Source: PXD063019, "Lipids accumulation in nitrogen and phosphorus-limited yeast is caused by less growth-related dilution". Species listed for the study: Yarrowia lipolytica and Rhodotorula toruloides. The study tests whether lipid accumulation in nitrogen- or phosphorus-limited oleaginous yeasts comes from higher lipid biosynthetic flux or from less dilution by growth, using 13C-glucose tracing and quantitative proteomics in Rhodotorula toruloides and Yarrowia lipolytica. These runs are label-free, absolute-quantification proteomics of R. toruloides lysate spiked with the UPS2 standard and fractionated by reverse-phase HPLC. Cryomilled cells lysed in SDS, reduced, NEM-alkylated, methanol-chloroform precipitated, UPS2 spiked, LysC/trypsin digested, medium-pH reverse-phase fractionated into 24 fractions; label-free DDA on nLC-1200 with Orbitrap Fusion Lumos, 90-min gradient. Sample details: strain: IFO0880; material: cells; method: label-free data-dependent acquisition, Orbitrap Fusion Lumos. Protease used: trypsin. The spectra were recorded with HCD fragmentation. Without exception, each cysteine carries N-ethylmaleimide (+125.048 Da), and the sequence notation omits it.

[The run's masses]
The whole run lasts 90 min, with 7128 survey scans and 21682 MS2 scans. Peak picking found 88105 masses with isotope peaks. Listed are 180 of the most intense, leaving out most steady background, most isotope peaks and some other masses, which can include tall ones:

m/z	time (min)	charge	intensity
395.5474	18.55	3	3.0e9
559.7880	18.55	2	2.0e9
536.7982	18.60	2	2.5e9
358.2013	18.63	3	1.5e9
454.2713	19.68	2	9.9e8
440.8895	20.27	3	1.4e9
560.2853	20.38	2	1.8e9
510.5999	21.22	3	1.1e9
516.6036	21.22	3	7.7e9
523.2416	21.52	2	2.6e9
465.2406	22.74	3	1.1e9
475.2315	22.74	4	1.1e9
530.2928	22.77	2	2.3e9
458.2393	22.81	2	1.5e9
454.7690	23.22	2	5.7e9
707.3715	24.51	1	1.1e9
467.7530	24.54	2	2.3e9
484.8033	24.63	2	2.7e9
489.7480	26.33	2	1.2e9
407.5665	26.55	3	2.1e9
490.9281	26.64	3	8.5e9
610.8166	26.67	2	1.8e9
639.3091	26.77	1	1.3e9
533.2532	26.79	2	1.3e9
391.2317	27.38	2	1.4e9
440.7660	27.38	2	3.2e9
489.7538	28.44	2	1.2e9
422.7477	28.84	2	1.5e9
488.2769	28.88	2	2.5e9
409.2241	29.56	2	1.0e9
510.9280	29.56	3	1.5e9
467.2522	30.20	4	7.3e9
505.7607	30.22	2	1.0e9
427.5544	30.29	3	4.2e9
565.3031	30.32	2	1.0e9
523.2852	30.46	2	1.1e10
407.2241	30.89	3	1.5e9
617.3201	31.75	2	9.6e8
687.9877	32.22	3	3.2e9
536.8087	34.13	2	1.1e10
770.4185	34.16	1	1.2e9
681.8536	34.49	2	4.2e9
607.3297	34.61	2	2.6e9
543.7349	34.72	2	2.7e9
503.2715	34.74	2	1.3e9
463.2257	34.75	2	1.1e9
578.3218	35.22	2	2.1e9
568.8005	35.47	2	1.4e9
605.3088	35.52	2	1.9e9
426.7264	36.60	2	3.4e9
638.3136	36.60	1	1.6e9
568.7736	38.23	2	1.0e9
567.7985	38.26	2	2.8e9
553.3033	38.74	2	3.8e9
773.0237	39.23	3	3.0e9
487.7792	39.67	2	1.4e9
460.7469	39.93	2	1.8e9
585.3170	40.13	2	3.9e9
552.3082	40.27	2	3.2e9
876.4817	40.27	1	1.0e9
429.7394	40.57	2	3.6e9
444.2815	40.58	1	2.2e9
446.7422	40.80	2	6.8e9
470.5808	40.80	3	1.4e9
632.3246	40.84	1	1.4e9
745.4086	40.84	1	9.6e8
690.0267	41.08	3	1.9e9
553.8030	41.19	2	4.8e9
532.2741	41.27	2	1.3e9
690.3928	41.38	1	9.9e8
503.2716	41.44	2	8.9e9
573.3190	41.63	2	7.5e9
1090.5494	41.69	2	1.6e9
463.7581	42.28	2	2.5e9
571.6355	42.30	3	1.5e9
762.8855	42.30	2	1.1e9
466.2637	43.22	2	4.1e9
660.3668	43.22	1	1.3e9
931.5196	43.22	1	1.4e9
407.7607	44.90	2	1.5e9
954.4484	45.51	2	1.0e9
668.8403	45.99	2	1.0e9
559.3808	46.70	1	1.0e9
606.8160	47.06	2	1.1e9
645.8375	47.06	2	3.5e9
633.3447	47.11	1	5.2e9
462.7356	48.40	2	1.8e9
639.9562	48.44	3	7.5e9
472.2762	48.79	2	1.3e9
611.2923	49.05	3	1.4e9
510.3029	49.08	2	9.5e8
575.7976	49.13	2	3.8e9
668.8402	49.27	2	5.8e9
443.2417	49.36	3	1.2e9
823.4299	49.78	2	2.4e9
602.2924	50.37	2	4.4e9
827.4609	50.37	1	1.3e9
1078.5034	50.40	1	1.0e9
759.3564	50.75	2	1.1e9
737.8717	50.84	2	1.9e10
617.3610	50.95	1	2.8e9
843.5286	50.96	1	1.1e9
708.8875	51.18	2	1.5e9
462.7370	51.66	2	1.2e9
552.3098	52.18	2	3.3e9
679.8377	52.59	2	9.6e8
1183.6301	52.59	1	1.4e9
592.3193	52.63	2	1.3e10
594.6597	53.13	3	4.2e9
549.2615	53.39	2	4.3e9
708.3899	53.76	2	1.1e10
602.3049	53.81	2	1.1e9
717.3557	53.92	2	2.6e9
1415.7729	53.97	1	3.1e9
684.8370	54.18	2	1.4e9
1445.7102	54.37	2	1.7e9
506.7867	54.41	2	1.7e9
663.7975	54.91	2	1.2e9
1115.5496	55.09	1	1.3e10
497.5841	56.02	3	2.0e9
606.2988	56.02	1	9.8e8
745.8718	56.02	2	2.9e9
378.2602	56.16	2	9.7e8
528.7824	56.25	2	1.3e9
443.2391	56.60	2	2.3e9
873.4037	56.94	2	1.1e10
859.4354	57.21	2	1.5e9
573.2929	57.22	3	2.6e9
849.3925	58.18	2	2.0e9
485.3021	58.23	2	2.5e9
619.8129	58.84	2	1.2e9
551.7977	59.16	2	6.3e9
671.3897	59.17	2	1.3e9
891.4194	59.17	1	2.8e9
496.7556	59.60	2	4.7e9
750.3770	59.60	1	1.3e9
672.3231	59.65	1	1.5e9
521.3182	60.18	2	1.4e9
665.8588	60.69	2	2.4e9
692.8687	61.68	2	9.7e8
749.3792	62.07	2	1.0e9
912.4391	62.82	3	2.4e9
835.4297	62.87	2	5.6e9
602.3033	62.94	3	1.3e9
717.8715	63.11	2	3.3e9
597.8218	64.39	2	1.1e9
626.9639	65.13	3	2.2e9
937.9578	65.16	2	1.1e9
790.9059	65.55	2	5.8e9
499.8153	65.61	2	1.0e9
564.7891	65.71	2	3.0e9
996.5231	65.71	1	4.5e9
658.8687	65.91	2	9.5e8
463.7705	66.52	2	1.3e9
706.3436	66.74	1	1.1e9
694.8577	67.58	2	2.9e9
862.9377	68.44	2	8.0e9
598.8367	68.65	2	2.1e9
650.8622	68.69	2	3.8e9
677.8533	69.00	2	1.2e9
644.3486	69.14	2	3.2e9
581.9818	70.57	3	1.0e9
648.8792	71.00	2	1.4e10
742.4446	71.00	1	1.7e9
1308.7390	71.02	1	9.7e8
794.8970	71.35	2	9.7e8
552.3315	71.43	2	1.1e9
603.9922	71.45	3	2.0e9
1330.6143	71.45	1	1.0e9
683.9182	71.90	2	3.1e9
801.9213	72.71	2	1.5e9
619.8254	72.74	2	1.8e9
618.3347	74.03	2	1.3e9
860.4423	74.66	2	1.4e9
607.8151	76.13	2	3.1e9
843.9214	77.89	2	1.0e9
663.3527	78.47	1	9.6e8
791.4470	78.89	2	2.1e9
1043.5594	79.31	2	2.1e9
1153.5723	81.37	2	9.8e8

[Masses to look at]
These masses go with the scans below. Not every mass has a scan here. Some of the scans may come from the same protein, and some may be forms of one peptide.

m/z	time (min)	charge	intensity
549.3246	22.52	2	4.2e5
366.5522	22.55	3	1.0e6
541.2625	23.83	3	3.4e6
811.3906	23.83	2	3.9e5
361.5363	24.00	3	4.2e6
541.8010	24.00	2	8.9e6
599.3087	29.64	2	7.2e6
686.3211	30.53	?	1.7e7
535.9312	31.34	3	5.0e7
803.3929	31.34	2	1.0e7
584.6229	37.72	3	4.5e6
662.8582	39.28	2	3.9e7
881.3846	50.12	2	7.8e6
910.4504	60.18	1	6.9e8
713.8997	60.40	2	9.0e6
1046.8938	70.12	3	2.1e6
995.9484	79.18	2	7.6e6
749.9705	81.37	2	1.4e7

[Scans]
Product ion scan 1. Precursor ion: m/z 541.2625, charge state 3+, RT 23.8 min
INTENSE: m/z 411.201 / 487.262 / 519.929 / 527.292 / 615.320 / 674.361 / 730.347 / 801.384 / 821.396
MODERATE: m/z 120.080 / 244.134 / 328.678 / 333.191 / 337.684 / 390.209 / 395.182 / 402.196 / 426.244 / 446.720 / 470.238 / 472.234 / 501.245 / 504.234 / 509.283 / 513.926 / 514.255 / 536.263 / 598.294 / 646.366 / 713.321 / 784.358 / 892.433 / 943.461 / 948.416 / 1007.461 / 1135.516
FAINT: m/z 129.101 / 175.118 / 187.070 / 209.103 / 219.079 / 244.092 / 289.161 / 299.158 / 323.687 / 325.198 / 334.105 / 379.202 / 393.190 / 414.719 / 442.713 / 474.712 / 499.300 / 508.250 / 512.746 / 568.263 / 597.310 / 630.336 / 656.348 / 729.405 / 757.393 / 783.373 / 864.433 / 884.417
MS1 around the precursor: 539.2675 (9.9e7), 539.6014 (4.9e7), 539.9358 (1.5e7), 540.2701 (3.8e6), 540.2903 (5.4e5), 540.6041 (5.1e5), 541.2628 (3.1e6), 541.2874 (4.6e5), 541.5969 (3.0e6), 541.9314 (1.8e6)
Best candidate: RPATTFM(ox)ADQPTNR (confidence 99%)
Matched peaks:
immonium F: 120.08
y1+: 175.12
int. AD: 187.07
int. M(ox)A: 219.08
int. DQ: 244.09
y4++: 244.13
y2+: 289.16
y5-H2O++: 299.16
b3+: 325.20
b6-H2O++: 328.68
int. M(ox)AD: 334.11
b6++: 337.68
y3+: 390.21
b7-H2O++: 402.20
b7++: 411.20
b4+: 426.24
y8-CH4SO++: 442.71
b8++: 446.72
y4-NH3+: 470.24
y8++: 474.71
y4+: 487.26
a5+: 499.30
b9++: 504.23
b5-H2O+: 509.28
prec-CH4SO+++: 519.93
b5+: 527.29
b10++: 568.26
y5-H2O+: 597.31
y5-NH3+: 598.29
y5+: 615.32
a6+: 646.37
b6-H2O+: 656.35
b6+: 674.36
y6-NH3+: 713.32
y6+: 730.35
b7-CH4SO+: 757.39
y7-H2O+: 783.37
y7-NH3+: 784.36
y7+: 801.38
b7+: 821.40
a8+: 864.43
y8-CH4SO+: 884.42
b8+: 892.43
b9-CH4SO+: 943.46
y8+: 948.42
b9+: 1007.46
b10+: 1135.52

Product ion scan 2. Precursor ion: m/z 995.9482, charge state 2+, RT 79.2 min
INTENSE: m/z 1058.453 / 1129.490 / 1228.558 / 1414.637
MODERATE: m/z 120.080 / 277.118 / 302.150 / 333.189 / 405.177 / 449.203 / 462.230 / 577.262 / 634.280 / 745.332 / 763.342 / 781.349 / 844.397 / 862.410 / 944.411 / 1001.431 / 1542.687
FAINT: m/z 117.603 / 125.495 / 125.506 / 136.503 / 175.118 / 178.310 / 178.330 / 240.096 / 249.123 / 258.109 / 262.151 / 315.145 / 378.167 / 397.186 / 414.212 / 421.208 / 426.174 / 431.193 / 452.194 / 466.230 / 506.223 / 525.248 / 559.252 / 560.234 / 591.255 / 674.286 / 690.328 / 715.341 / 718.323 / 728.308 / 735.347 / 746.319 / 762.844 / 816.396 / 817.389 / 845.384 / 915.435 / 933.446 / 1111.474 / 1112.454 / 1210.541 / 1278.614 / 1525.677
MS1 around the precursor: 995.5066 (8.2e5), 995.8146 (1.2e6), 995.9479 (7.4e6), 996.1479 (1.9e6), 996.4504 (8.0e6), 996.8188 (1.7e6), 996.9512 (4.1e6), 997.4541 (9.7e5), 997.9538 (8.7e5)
Best candidate: ATFEQWVAGGYFGDEASR (confidence 99%)
Matched peaks:
immonium F: 120.08
y1+: 175.12
int. EQ-H2O: 240.10
int. TF: 249.12
int. EQ: 258.11
y2+: 262.15
int. FE: 277.12
b3-H2O+: 302.15
int. QW: 315.15
y3+: 333.19
int. TFE: 378.17
int. FEQ: 405.18
int. QWV: 414.21
a4+: 421.21
b4-H2O+: 431.19
b4+: 449.20
y4+: 462.23
int. TFEQ: 506.22
b5-H2O+: 559.25
b5-NH3+: 560.23
b5+: 577.26
int. FEQW: 591.26
y6+: 634.28
a6+: 735.35
b6-H2O+: 745.33
b6-NH3+: 746.32
y14-H2O++: 762.84
b6+: 763.34
y7+: 781.35
b7-H2O+: 844.40
b7-NH3+: 845.38
b7+: 862.41
b8-H2O+: 915.44
b8+: 933.45
y8+: 944.41
y9+: 1001.43
y10+: 1058.45
y11-H2O+: 1111.47
y11-NH3+: 1112.45
y11+: 1129.49
y12+: 1228.56
b13+: 1414.64
y14-NH3+: 1525.68
y14+: 1542.69

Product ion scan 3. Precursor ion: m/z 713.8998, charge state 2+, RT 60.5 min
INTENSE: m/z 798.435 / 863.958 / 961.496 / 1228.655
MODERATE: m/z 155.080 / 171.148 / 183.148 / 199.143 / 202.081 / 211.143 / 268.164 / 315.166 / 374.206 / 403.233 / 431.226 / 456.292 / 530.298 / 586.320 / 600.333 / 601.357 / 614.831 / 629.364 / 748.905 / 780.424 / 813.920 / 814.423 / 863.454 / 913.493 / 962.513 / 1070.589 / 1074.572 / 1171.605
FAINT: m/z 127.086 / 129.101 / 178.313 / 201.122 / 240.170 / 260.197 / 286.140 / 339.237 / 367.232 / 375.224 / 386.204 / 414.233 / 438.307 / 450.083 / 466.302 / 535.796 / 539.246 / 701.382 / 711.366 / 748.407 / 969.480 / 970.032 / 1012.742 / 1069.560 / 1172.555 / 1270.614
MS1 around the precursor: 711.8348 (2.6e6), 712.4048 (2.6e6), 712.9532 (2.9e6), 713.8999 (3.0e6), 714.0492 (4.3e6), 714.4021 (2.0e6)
Best candidate: VVGPLYPTPQDLK (confidence 99%)
Matched peaks:
int. GP-CO: 127.09
y1-H2O+: 129.10
int. GP: 155.08
a2+: 171.15
int. PL-CO: 183.15
b2+: 199.14
int. PL: 211.14
y2+: 260.20
int. GPL: 268.16
int. VGPL: 367.23
int. PLY: 374.21
y3+: 375.22
int. GPLY: 431.23
a5+: 438.31
b5+: 466.30
int. PTPQD: 539.25
y10++: 586.32
y5+: 600.33
y11++: 614.83
b6+: 629.36
y6+: 701.38
y7-H2O+: 780.42
y7+: 798.44
y8+: 961.50
y9+: 1074.57
y11+: 1228.66

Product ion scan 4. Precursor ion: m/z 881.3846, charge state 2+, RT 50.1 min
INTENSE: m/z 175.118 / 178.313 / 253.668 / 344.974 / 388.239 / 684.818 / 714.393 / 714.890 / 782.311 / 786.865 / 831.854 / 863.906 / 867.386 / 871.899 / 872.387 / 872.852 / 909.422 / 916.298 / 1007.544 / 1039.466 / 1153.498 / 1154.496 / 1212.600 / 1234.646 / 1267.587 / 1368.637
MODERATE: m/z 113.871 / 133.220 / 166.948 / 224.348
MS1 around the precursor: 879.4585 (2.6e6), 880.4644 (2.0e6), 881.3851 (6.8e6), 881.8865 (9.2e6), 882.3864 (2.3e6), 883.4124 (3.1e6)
Best candidate: unidentified

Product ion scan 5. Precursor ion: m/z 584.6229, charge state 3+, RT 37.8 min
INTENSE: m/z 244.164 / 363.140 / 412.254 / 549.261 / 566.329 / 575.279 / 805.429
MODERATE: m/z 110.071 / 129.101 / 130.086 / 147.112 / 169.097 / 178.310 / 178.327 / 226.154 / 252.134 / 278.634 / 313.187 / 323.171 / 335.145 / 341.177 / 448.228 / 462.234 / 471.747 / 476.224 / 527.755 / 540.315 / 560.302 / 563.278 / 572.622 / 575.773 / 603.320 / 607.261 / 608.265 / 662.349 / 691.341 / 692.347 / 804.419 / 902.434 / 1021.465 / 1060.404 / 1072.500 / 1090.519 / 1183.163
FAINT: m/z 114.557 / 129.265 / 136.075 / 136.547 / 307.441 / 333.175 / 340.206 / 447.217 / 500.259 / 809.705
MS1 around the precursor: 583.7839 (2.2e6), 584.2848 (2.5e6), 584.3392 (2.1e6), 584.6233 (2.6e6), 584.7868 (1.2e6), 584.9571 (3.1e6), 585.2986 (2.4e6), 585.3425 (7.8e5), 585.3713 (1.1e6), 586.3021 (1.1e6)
Best candidate: unassigned

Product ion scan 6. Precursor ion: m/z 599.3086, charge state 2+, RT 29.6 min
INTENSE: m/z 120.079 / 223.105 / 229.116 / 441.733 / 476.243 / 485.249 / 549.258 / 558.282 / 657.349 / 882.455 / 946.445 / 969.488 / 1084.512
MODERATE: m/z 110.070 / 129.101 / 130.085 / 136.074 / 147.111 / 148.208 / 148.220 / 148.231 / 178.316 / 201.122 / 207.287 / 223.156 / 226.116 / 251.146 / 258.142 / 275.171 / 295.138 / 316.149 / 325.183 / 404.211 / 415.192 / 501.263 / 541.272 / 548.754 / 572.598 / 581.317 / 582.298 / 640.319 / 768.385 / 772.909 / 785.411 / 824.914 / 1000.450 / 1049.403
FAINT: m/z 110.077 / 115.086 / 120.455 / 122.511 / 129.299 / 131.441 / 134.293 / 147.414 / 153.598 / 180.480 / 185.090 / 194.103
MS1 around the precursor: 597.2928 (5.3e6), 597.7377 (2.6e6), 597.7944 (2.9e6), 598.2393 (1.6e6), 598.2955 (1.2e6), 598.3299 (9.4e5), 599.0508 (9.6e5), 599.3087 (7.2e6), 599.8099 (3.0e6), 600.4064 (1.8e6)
Best candidate: LDSPQVGPEQK (confidence 99%)
Matched peaks:
y1-H2O+: 129.10
y1-NH3+: 130.09
y1+: 147.11
int. SP: 185.09
a2+: 201.12
int. PQ: 226.12
b2+: 229.12
y2-NH3+: 258.14
y2+: 275.17
b3+: 316.15
int. PQV: 325.18
y3+: 404.21
y8++: 441.73
y9-H2O++: 476.24
y9++: 485.25
y4+: 501.26
y5+: 558.28
b6+: 640.32
y6+: 657.35
y7-NH3+: 768.39
y7+: 785.41
y8+: 882.46
y9+: 969.49
y10+: 1084.51

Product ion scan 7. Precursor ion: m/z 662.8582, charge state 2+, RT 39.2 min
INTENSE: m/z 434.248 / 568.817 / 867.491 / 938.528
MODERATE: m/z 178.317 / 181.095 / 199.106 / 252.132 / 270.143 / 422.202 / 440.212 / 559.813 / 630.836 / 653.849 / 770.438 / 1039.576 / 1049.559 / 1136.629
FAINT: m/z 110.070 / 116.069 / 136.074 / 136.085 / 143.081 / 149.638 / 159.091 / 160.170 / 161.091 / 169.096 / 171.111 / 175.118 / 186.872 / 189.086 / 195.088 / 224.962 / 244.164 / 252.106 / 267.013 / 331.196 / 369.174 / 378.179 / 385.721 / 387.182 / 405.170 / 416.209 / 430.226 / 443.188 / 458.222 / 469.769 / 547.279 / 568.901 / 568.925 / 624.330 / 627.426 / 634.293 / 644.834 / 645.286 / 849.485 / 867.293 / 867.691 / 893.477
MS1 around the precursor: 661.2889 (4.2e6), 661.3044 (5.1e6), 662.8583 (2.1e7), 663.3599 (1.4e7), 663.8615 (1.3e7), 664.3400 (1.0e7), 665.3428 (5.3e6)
Best candidate: STPTAPPASALSPK (confidence 99%)
Matched peaks:
a2+: 161.09
int. AP: 169.10
int. TP-CO: 171.11
int. TP-H2O: 181.10
b2+: 189.09
int. TP: 199.11
y2+: 244.16
int. PTA-H2O: 252.13
int. PTA: 270.14
y3+: 331.20
b4-H2O+: 369.17
y8++: 385.72
b4+: 387.18
a5+: 430.23
y9++: 434.25
b5-H2O+: 440.21
b5+: 458.22
y10++: 469.77
y12-H2O++: 559.81
y12++: 568.82
prec-H2O++: 653.85
y8+: 770.44
y9-H2O+: 849.49
y9+: 867.49
y10+: 938.53
y11+: 1039.58
y12+: 1136.63

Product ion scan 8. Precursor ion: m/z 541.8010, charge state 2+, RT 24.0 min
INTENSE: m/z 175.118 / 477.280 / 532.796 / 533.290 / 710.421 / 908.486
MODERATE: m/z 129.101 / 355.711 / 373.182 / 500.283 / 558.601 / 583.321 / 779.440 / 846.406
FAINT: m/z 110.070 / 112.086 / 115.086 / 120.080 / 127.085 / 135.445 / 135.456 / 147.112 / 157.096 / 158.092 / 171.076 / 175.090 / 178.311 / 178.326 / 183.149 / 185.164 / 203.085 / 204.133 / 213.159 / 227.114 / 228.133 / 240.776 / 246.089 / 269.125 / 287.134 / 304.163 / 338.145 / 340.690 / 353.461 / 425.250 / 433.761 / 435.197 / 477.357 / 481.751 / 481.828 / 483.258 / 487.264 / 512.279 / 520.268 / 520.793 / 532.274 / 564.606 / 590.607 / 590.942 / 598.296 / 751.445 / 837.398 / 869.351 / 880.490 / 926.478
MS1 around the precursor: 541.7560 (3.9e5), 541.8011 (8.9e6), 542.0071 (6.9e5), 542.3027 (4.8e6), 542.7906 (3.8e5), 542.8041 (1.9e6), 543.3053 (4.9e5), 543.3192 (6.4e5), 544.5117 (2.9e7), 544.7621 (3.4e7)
Best candidate: ESRPLPVER (confidence 99%)
Matched peaks:
immonium R-NH3: 112.09
y1-NH3+: 158.09
y1+: 175.12
y2-NH3+: 287.13
y2+: 304.16
b6++: 340.69
y6++: 355.71
b3+: 373.18
y7-NH3++: 425.25
y7++: 433.76
y8++: 477.28
y4-NH3+: 483.26
y4+: 500.28
prec-H2O++: 532.80
prec-NH3++: 533.29
b5+: 583.32
y6+: 710.42
a7+: 751.45
b7+: 779.44
a8+: 880.49
b8+: 908.49

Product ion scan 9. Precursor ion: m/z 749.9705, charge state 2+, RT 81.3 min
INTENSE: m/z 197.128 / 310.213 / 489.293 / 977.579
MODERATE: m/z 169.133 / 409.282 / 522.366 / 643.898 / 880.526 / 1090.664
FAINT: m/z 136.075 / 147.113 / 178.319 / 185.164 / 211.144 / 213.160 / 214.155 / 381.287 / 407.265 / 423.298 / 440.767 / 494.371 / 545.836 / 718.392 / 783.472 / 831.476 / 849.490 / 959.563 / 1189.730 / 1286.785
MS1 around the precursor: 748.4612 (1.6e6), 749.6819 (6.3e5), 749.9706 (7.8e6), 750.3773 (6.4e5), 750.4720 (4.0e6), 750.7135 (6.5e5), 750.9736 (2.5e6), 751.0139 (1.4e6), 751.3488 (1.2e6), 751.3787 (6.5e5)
Best candidate: VLPVLPPPAANGLLK (confidence 99%)
Matched peaks:
y1+: 147.11
int. PV-CO: 169.13
a2+: 185.16
int. PV: 197.13
int. LP: 211.14
b2+: 213.16
b3+: 310.21
a4+: 381.29
int. PVLP: 407.27
b4+: 409.28
int. LPVL: 423.30
y9++: 440.77
y10++: 489.29
a5+: 494.37
b5+: 522.37
y11++: 545.84
y13++: 643.90
y8+: 783.47
y9+: 880.53
y10+: 977.58
y11+: 1090.66
y12+: 1189.73
y13+: 1286.79

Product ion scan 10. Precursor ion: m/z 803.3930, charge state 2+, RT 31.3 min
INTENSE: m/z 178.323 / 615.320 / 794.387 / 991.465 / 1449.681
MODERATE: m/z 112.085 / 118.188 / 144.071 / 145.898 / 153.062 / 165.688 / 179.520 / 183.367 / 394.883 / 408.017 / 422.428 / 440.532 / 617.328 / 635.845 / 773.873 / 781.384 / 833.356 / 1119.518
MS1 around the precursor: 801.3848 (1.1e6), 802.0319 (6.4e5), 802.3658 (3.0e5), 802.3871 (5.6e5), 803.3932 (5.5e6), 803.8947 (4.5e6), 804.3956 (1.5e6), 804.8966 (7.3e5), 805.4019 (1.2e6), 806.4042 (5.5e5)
Relative to scan 1, this peptide measures about 15.99 Da lighter. Shared peaks include scan 1's y5+. Moved by the same mass: that scan's b9+ to 991.47, b10+ to 1119.52.
Best candidate: RPATTFMADQPTNR (confidence 60%)
Matched peaks:
y5+: 615.32
prec-H2O++: 794.39
b9+: 991.47
b10+: 1119.52
y13+: 1449.68

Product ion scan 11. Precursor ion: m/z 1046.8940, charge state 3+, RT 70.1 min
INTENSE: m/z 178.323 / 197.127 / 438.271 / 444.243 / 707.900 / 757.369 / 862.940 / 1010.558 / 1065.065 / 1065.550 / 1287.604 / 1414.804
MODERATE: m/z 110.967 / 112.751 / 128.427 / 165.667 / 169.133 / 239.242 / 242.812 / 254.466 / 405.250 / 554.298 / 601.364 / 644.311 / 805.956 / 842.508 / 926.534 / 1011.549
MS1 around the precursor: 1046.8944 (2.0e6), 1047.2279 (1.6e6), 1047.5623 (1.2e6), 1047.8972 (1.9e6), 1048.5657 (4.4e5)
Best candidate: TRPPTVASSLPPPIPVIQPSSSTAPSEPEAK (confidence 60%)
Matched peaks:
int. PV-CO: 169.13
int. PV: 197.13
int. LPPP: 405.25
int. PVIQ: 438.27
y4+: 444.24
int. PPPIPV: 601.36
y13++: 644.31
b14++: 707.90
y7+: 757.37
b16++: 805.96
y17++: 862.94
b18++: 926.53
b10+: 1010.56
y21++: 1065.07
y13+: 1287.60
b14+: 1414.80

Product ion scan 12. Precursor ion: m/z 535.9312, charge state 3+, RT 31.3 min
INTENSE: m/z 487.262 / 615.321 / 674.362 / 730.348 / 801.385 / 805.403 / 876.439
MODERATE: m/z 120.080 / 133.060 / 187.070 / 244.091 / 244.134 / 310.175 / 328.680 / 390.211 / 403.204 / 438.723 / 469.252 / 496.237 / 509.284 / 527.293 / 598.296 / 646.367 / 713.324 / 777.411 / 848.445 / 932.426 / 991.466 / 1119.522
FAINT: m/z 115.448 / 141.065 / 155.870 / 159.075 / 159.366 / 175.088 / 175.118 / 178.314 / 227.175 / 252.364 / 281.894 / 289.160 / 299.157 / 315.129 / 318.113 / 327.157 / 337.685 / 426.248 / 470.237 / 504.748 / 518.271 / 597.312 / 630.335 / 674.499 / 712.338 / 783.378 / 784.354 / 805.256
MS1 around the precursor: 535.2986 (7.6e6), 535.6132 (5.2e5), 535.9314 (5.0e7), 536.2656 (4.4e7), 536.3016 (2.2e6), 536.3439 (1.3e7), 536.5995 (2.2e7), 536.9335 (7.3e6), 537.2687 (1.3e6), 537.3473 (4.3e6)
Against scan 1, this peptide measures about 15.99 Da lighter. Shared peaks include that scan's y1+, y2+, y3+, y4+, y4++, y5+, y6+ and y7+. Moved by the same mass, divided by the ion's charge: that scan's b7+ to 805.40, b7++ to 403.20, b8+ to 876.44, b8++ to 438.72, b9+ to 991.47.
Best candidate: RPATTFMADQPTNR (confidence 99%)
Matched peaks:
immonium F: 120.08
int. AD-CO: 159.08
y1+: 175.12
int. AD: 187.07
int. DQ: 244.09
y4++: 244.13
y2+: 289.16
y5-H2O++: 299.16
int. ADQ: 315.13
int. MAD: 318.11
b6-H2O++: 328.68
b6++: 337.69
y3+: 390.21
b7++: 403.20
b4+: 426.25
b8++: 438.72
y4-H2O+: 469.25
y4-NH3+: 470.24
y4+: 487.26
b9++: 496.24
b5-H2O+: 509.28
b5+: 527.29
y5-H2O+: 597.31
y5-NH3+: 598.30
y5+: 615.32
a6+: 646.37
b6+: 674.36
y6-H2O+: 712.34
y6-NH3+: 713.32
y6+: 730.35
a7+: 777.41
y7-H2O+: 783.38
y7-NH3+: 784.35
y7+: 801.39
b7+: 805.40
a8+: 848.45
b8+: 876.44
y8+: 932.43
b9+: 991.47
b10+: 1119.52

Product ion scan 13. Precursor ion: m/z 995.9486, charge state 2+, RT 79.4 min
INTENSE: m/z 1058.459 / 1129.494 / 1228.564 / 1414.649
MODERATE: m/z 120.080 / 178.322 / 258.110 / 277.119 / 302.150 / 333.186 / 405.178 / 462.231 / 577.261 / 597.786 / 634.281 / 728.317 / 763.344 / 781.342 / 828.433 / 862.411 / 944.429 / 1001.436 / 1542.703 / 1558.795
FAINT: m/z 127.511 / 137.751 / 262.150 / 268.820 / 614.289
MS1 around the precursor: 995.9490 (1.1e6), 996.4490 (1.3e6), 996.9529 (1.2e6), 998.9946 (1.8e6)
The same precursor as scan 2 and at about the same time. The peaks in common include scan 2's y4+, y6+, y7+, y9+, y10+, y11+, y12+ and y14+.
Best candidate: ATFEQWVAGGYFGDEASR (confidence 99%)
Matched peaks:
immonium F: 120.08
int. EQ: 258.11
y2+: 262.15
int. FE: 277.12
b3-H2O+: 302.15
y3+: 333.19
int. FEQ: 405.18
y4+: 462.23
b5+: 577.26
y6+: 634.28
b6+: 763.34
y7+: 781.34
b7+: 862.41
y9+: 1001.44
y10+: 1058.46
y11+: 1129.49
y12+: 1228.56
b13+: 1414.65
y14+: 1542.70

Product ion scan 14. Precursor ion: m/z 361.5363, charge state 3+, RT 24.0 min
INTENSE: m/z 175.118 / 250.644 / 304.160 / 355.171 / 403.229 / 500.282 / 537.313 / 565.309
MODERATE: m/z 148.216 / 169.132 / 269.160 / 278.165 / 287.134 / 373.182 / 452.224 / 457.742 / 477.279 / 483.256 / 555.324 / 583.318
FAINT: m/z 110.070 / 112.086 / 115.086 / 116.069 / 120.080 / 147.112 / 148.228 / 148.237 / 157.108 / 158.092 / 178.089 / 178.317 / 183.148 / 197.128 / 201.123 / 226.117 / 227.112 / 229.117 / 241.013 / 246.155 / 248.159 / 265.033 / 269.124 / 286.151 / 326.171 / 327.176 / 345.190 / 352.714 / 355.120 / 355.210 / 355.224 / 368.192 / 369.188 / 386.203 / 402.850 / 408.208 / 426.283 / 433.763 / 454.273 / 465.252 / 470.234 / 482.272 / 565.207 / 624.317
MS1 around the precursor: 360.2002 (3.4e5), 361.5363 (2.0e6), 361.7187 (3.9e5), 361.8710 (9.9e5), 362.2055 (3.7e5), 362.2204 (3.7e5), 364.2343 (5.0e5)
The same neutral mass as scan 8, in a different charge state and at about the same time. Shared peaks include that scan's b3+, b5+, y1+, y2+, y4+, y7++ and y8++.
Best candidate: ESRPLPVER (confidence 99%)
Matched peaks:
immonium R-NH3: 112.09
y1-H2O+: 157.11
y1-NH3+: 158.09
int. PV-CO: 169.13
y1+: 175.12
b3-H2O++: 178.09
int. PV: 197.13
int. VE-CO: 201.12
int. VE: 229.12
y4++: 250.64
y2-H2O+: 286.15
y2-NH3+: 287.13
y2+: 304.16
int. PVE: 326.17
a3+: 345.19
b3-H2O+: 355.17
b3+: 373.18
y3-NH3+: 386.20
y3+: 403.23
y7++: 433.76
b4-H2O+: 452.22
int. SRPL: 454.27
b4+: 470.23
y8++: 477.28
y4-H2O+: 482.27
y4-NH3+: 483.26
y4+: 500.28
a5+: 555.32
b5-H2O+: 565.31
b5+: 583.32

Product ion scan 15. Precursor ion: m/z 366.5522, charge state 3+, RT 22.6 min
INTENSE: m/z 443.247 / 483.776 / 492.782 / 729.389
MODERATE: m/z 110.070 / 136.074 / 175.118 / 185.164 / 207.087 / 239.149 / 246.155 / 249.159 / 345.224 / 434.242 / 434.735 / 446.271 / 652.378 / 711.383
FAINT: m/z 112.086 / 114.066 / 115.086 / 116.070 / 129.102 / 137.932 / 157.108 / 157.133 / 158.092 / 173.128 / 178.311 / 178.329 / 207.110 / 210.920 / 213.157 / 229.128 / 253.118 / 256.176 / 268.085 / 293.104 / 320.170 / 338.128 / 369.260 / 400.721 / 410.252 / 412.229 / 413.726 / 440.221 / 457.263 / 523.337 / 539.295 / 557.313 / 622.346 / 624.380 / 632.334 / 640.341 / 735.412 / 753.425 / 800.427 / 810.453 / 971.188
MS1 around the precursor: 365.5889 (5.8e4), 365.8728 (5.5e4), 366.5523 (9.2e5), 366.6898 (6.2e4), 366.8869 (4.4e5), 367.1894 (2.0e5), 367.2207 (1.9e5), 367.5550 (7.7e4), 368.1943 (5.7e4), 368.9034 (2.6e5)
Best candidate: LVRPGETVAR (confidence 99%)
Matched peaks:
immonium R-NH3: 112.09
y1-H2O+: 157.11
y1-NH3+: 158.09
y1+: 175.12
a2+: 185.16
b2+: 213.16
y2-NH3+: 229.13
y2+: 246.16
int. VR: 256.18
y3+: 345.22
b3+: 369.26
int. VRPG: 410.25
y8-H2O++: 434.24
y8-NH3++: 434.74
y8++: 443.25
y4+: 446.27
y9-H2O++: 483.78
y9++: 492.78
b5+: 523.34
a6+: 624.38
y6+: 632.33
b6+: 652.38
y7-H2O+: 711.38
y7+: 729.39
b7-H2O+: 735.41
b7+: 753.43

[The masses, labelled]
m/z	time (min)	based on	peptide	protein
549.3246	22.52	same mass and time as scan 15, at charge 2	LVRPGETVAR	GYF domain-containing protein (A0A0K3CHJ1)
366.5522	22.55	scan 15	LVRPGETVAR	GYF domain-containing protein (A0A0K3CHJ1)
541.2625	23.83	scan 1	RPATTFM(ox)ADQPTNR	GYF domain-containing protein (A0A0K3CHJ1)
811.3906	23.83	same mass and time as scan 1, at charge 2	RPATTFM(ox)ADQPTNR	GYF domain-containing protein (A0A0K3CHJ1)
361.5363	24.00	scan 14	ESRPLPVER	Uncharacterized protein (A0A2T0A144)
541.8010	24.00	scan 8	ESRPLPVER	Uncharacterized protein (A0A2T0A144)
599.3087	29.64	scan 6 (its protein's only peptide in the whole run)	LDSPQVGPEQK	Calcium binding protein 39 (A0A511KLQ0) (rests on one peptide)
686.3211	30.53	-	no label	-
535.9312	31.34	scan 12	RPATTFMADQPTNR	GYF domain-containing protein (A0A0K3CHJ1)
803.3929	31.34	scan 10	RPATTFMADQPTNR (uncertain)	GYF domain-containing protein (A0A0K3CHJ1), if the peptide is right
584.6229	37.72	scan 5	no label	-
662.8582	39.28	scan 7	STPTAPPASALSPK	Uncharacterized protein (A0A0K3CDK7)
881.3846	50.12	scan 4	no label	-
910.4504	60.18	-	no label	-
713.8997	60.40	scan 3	VVGPLYPTPQDLK	Uncharacterized protein (A0A2T0A144)
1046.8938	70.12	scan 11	TRPPTVASSLPPPIPVIQPSSSTAPSEPEAK (uncertain)	Uncharacterized protein (A0A2T0A144), if the peptide is right
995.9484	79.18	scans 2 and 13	ATFEQWVAGGYFGDEASR	GYF domain-containing protein (A0A0K3CHJ1)
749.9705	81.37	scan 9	VLPVLPPPAANGLLK	Uncharacterized protein (A0A0K3CDK7)

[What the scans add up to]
- Scans 1, 2, 12, 13 and 15: 3 peptides of GYF domain-containing protein (FGENESH: predicted gene_7.348, A0A0K3CHJ1). These scans cover residues 5-18, 274-283 and 468-485 of its 503 residues. Scan 10 may belong here too.
- Scans 3, 8 and 14: 2 peptides of Uncharacterized protein (AAT19DRAFT_9818, A0A2T0A144). These scans cover residues 283-291 and 937-949 of its 1303 residues. Scan 11 may belong here too.
- Scans 7 and 9: 2 peptides of Uncharacterized protein (FGENESH: predicted gene_5.404, A0A0K3CDK7). These scans cover residues 1043-1056 and 1068-1082 of its 1115 residues.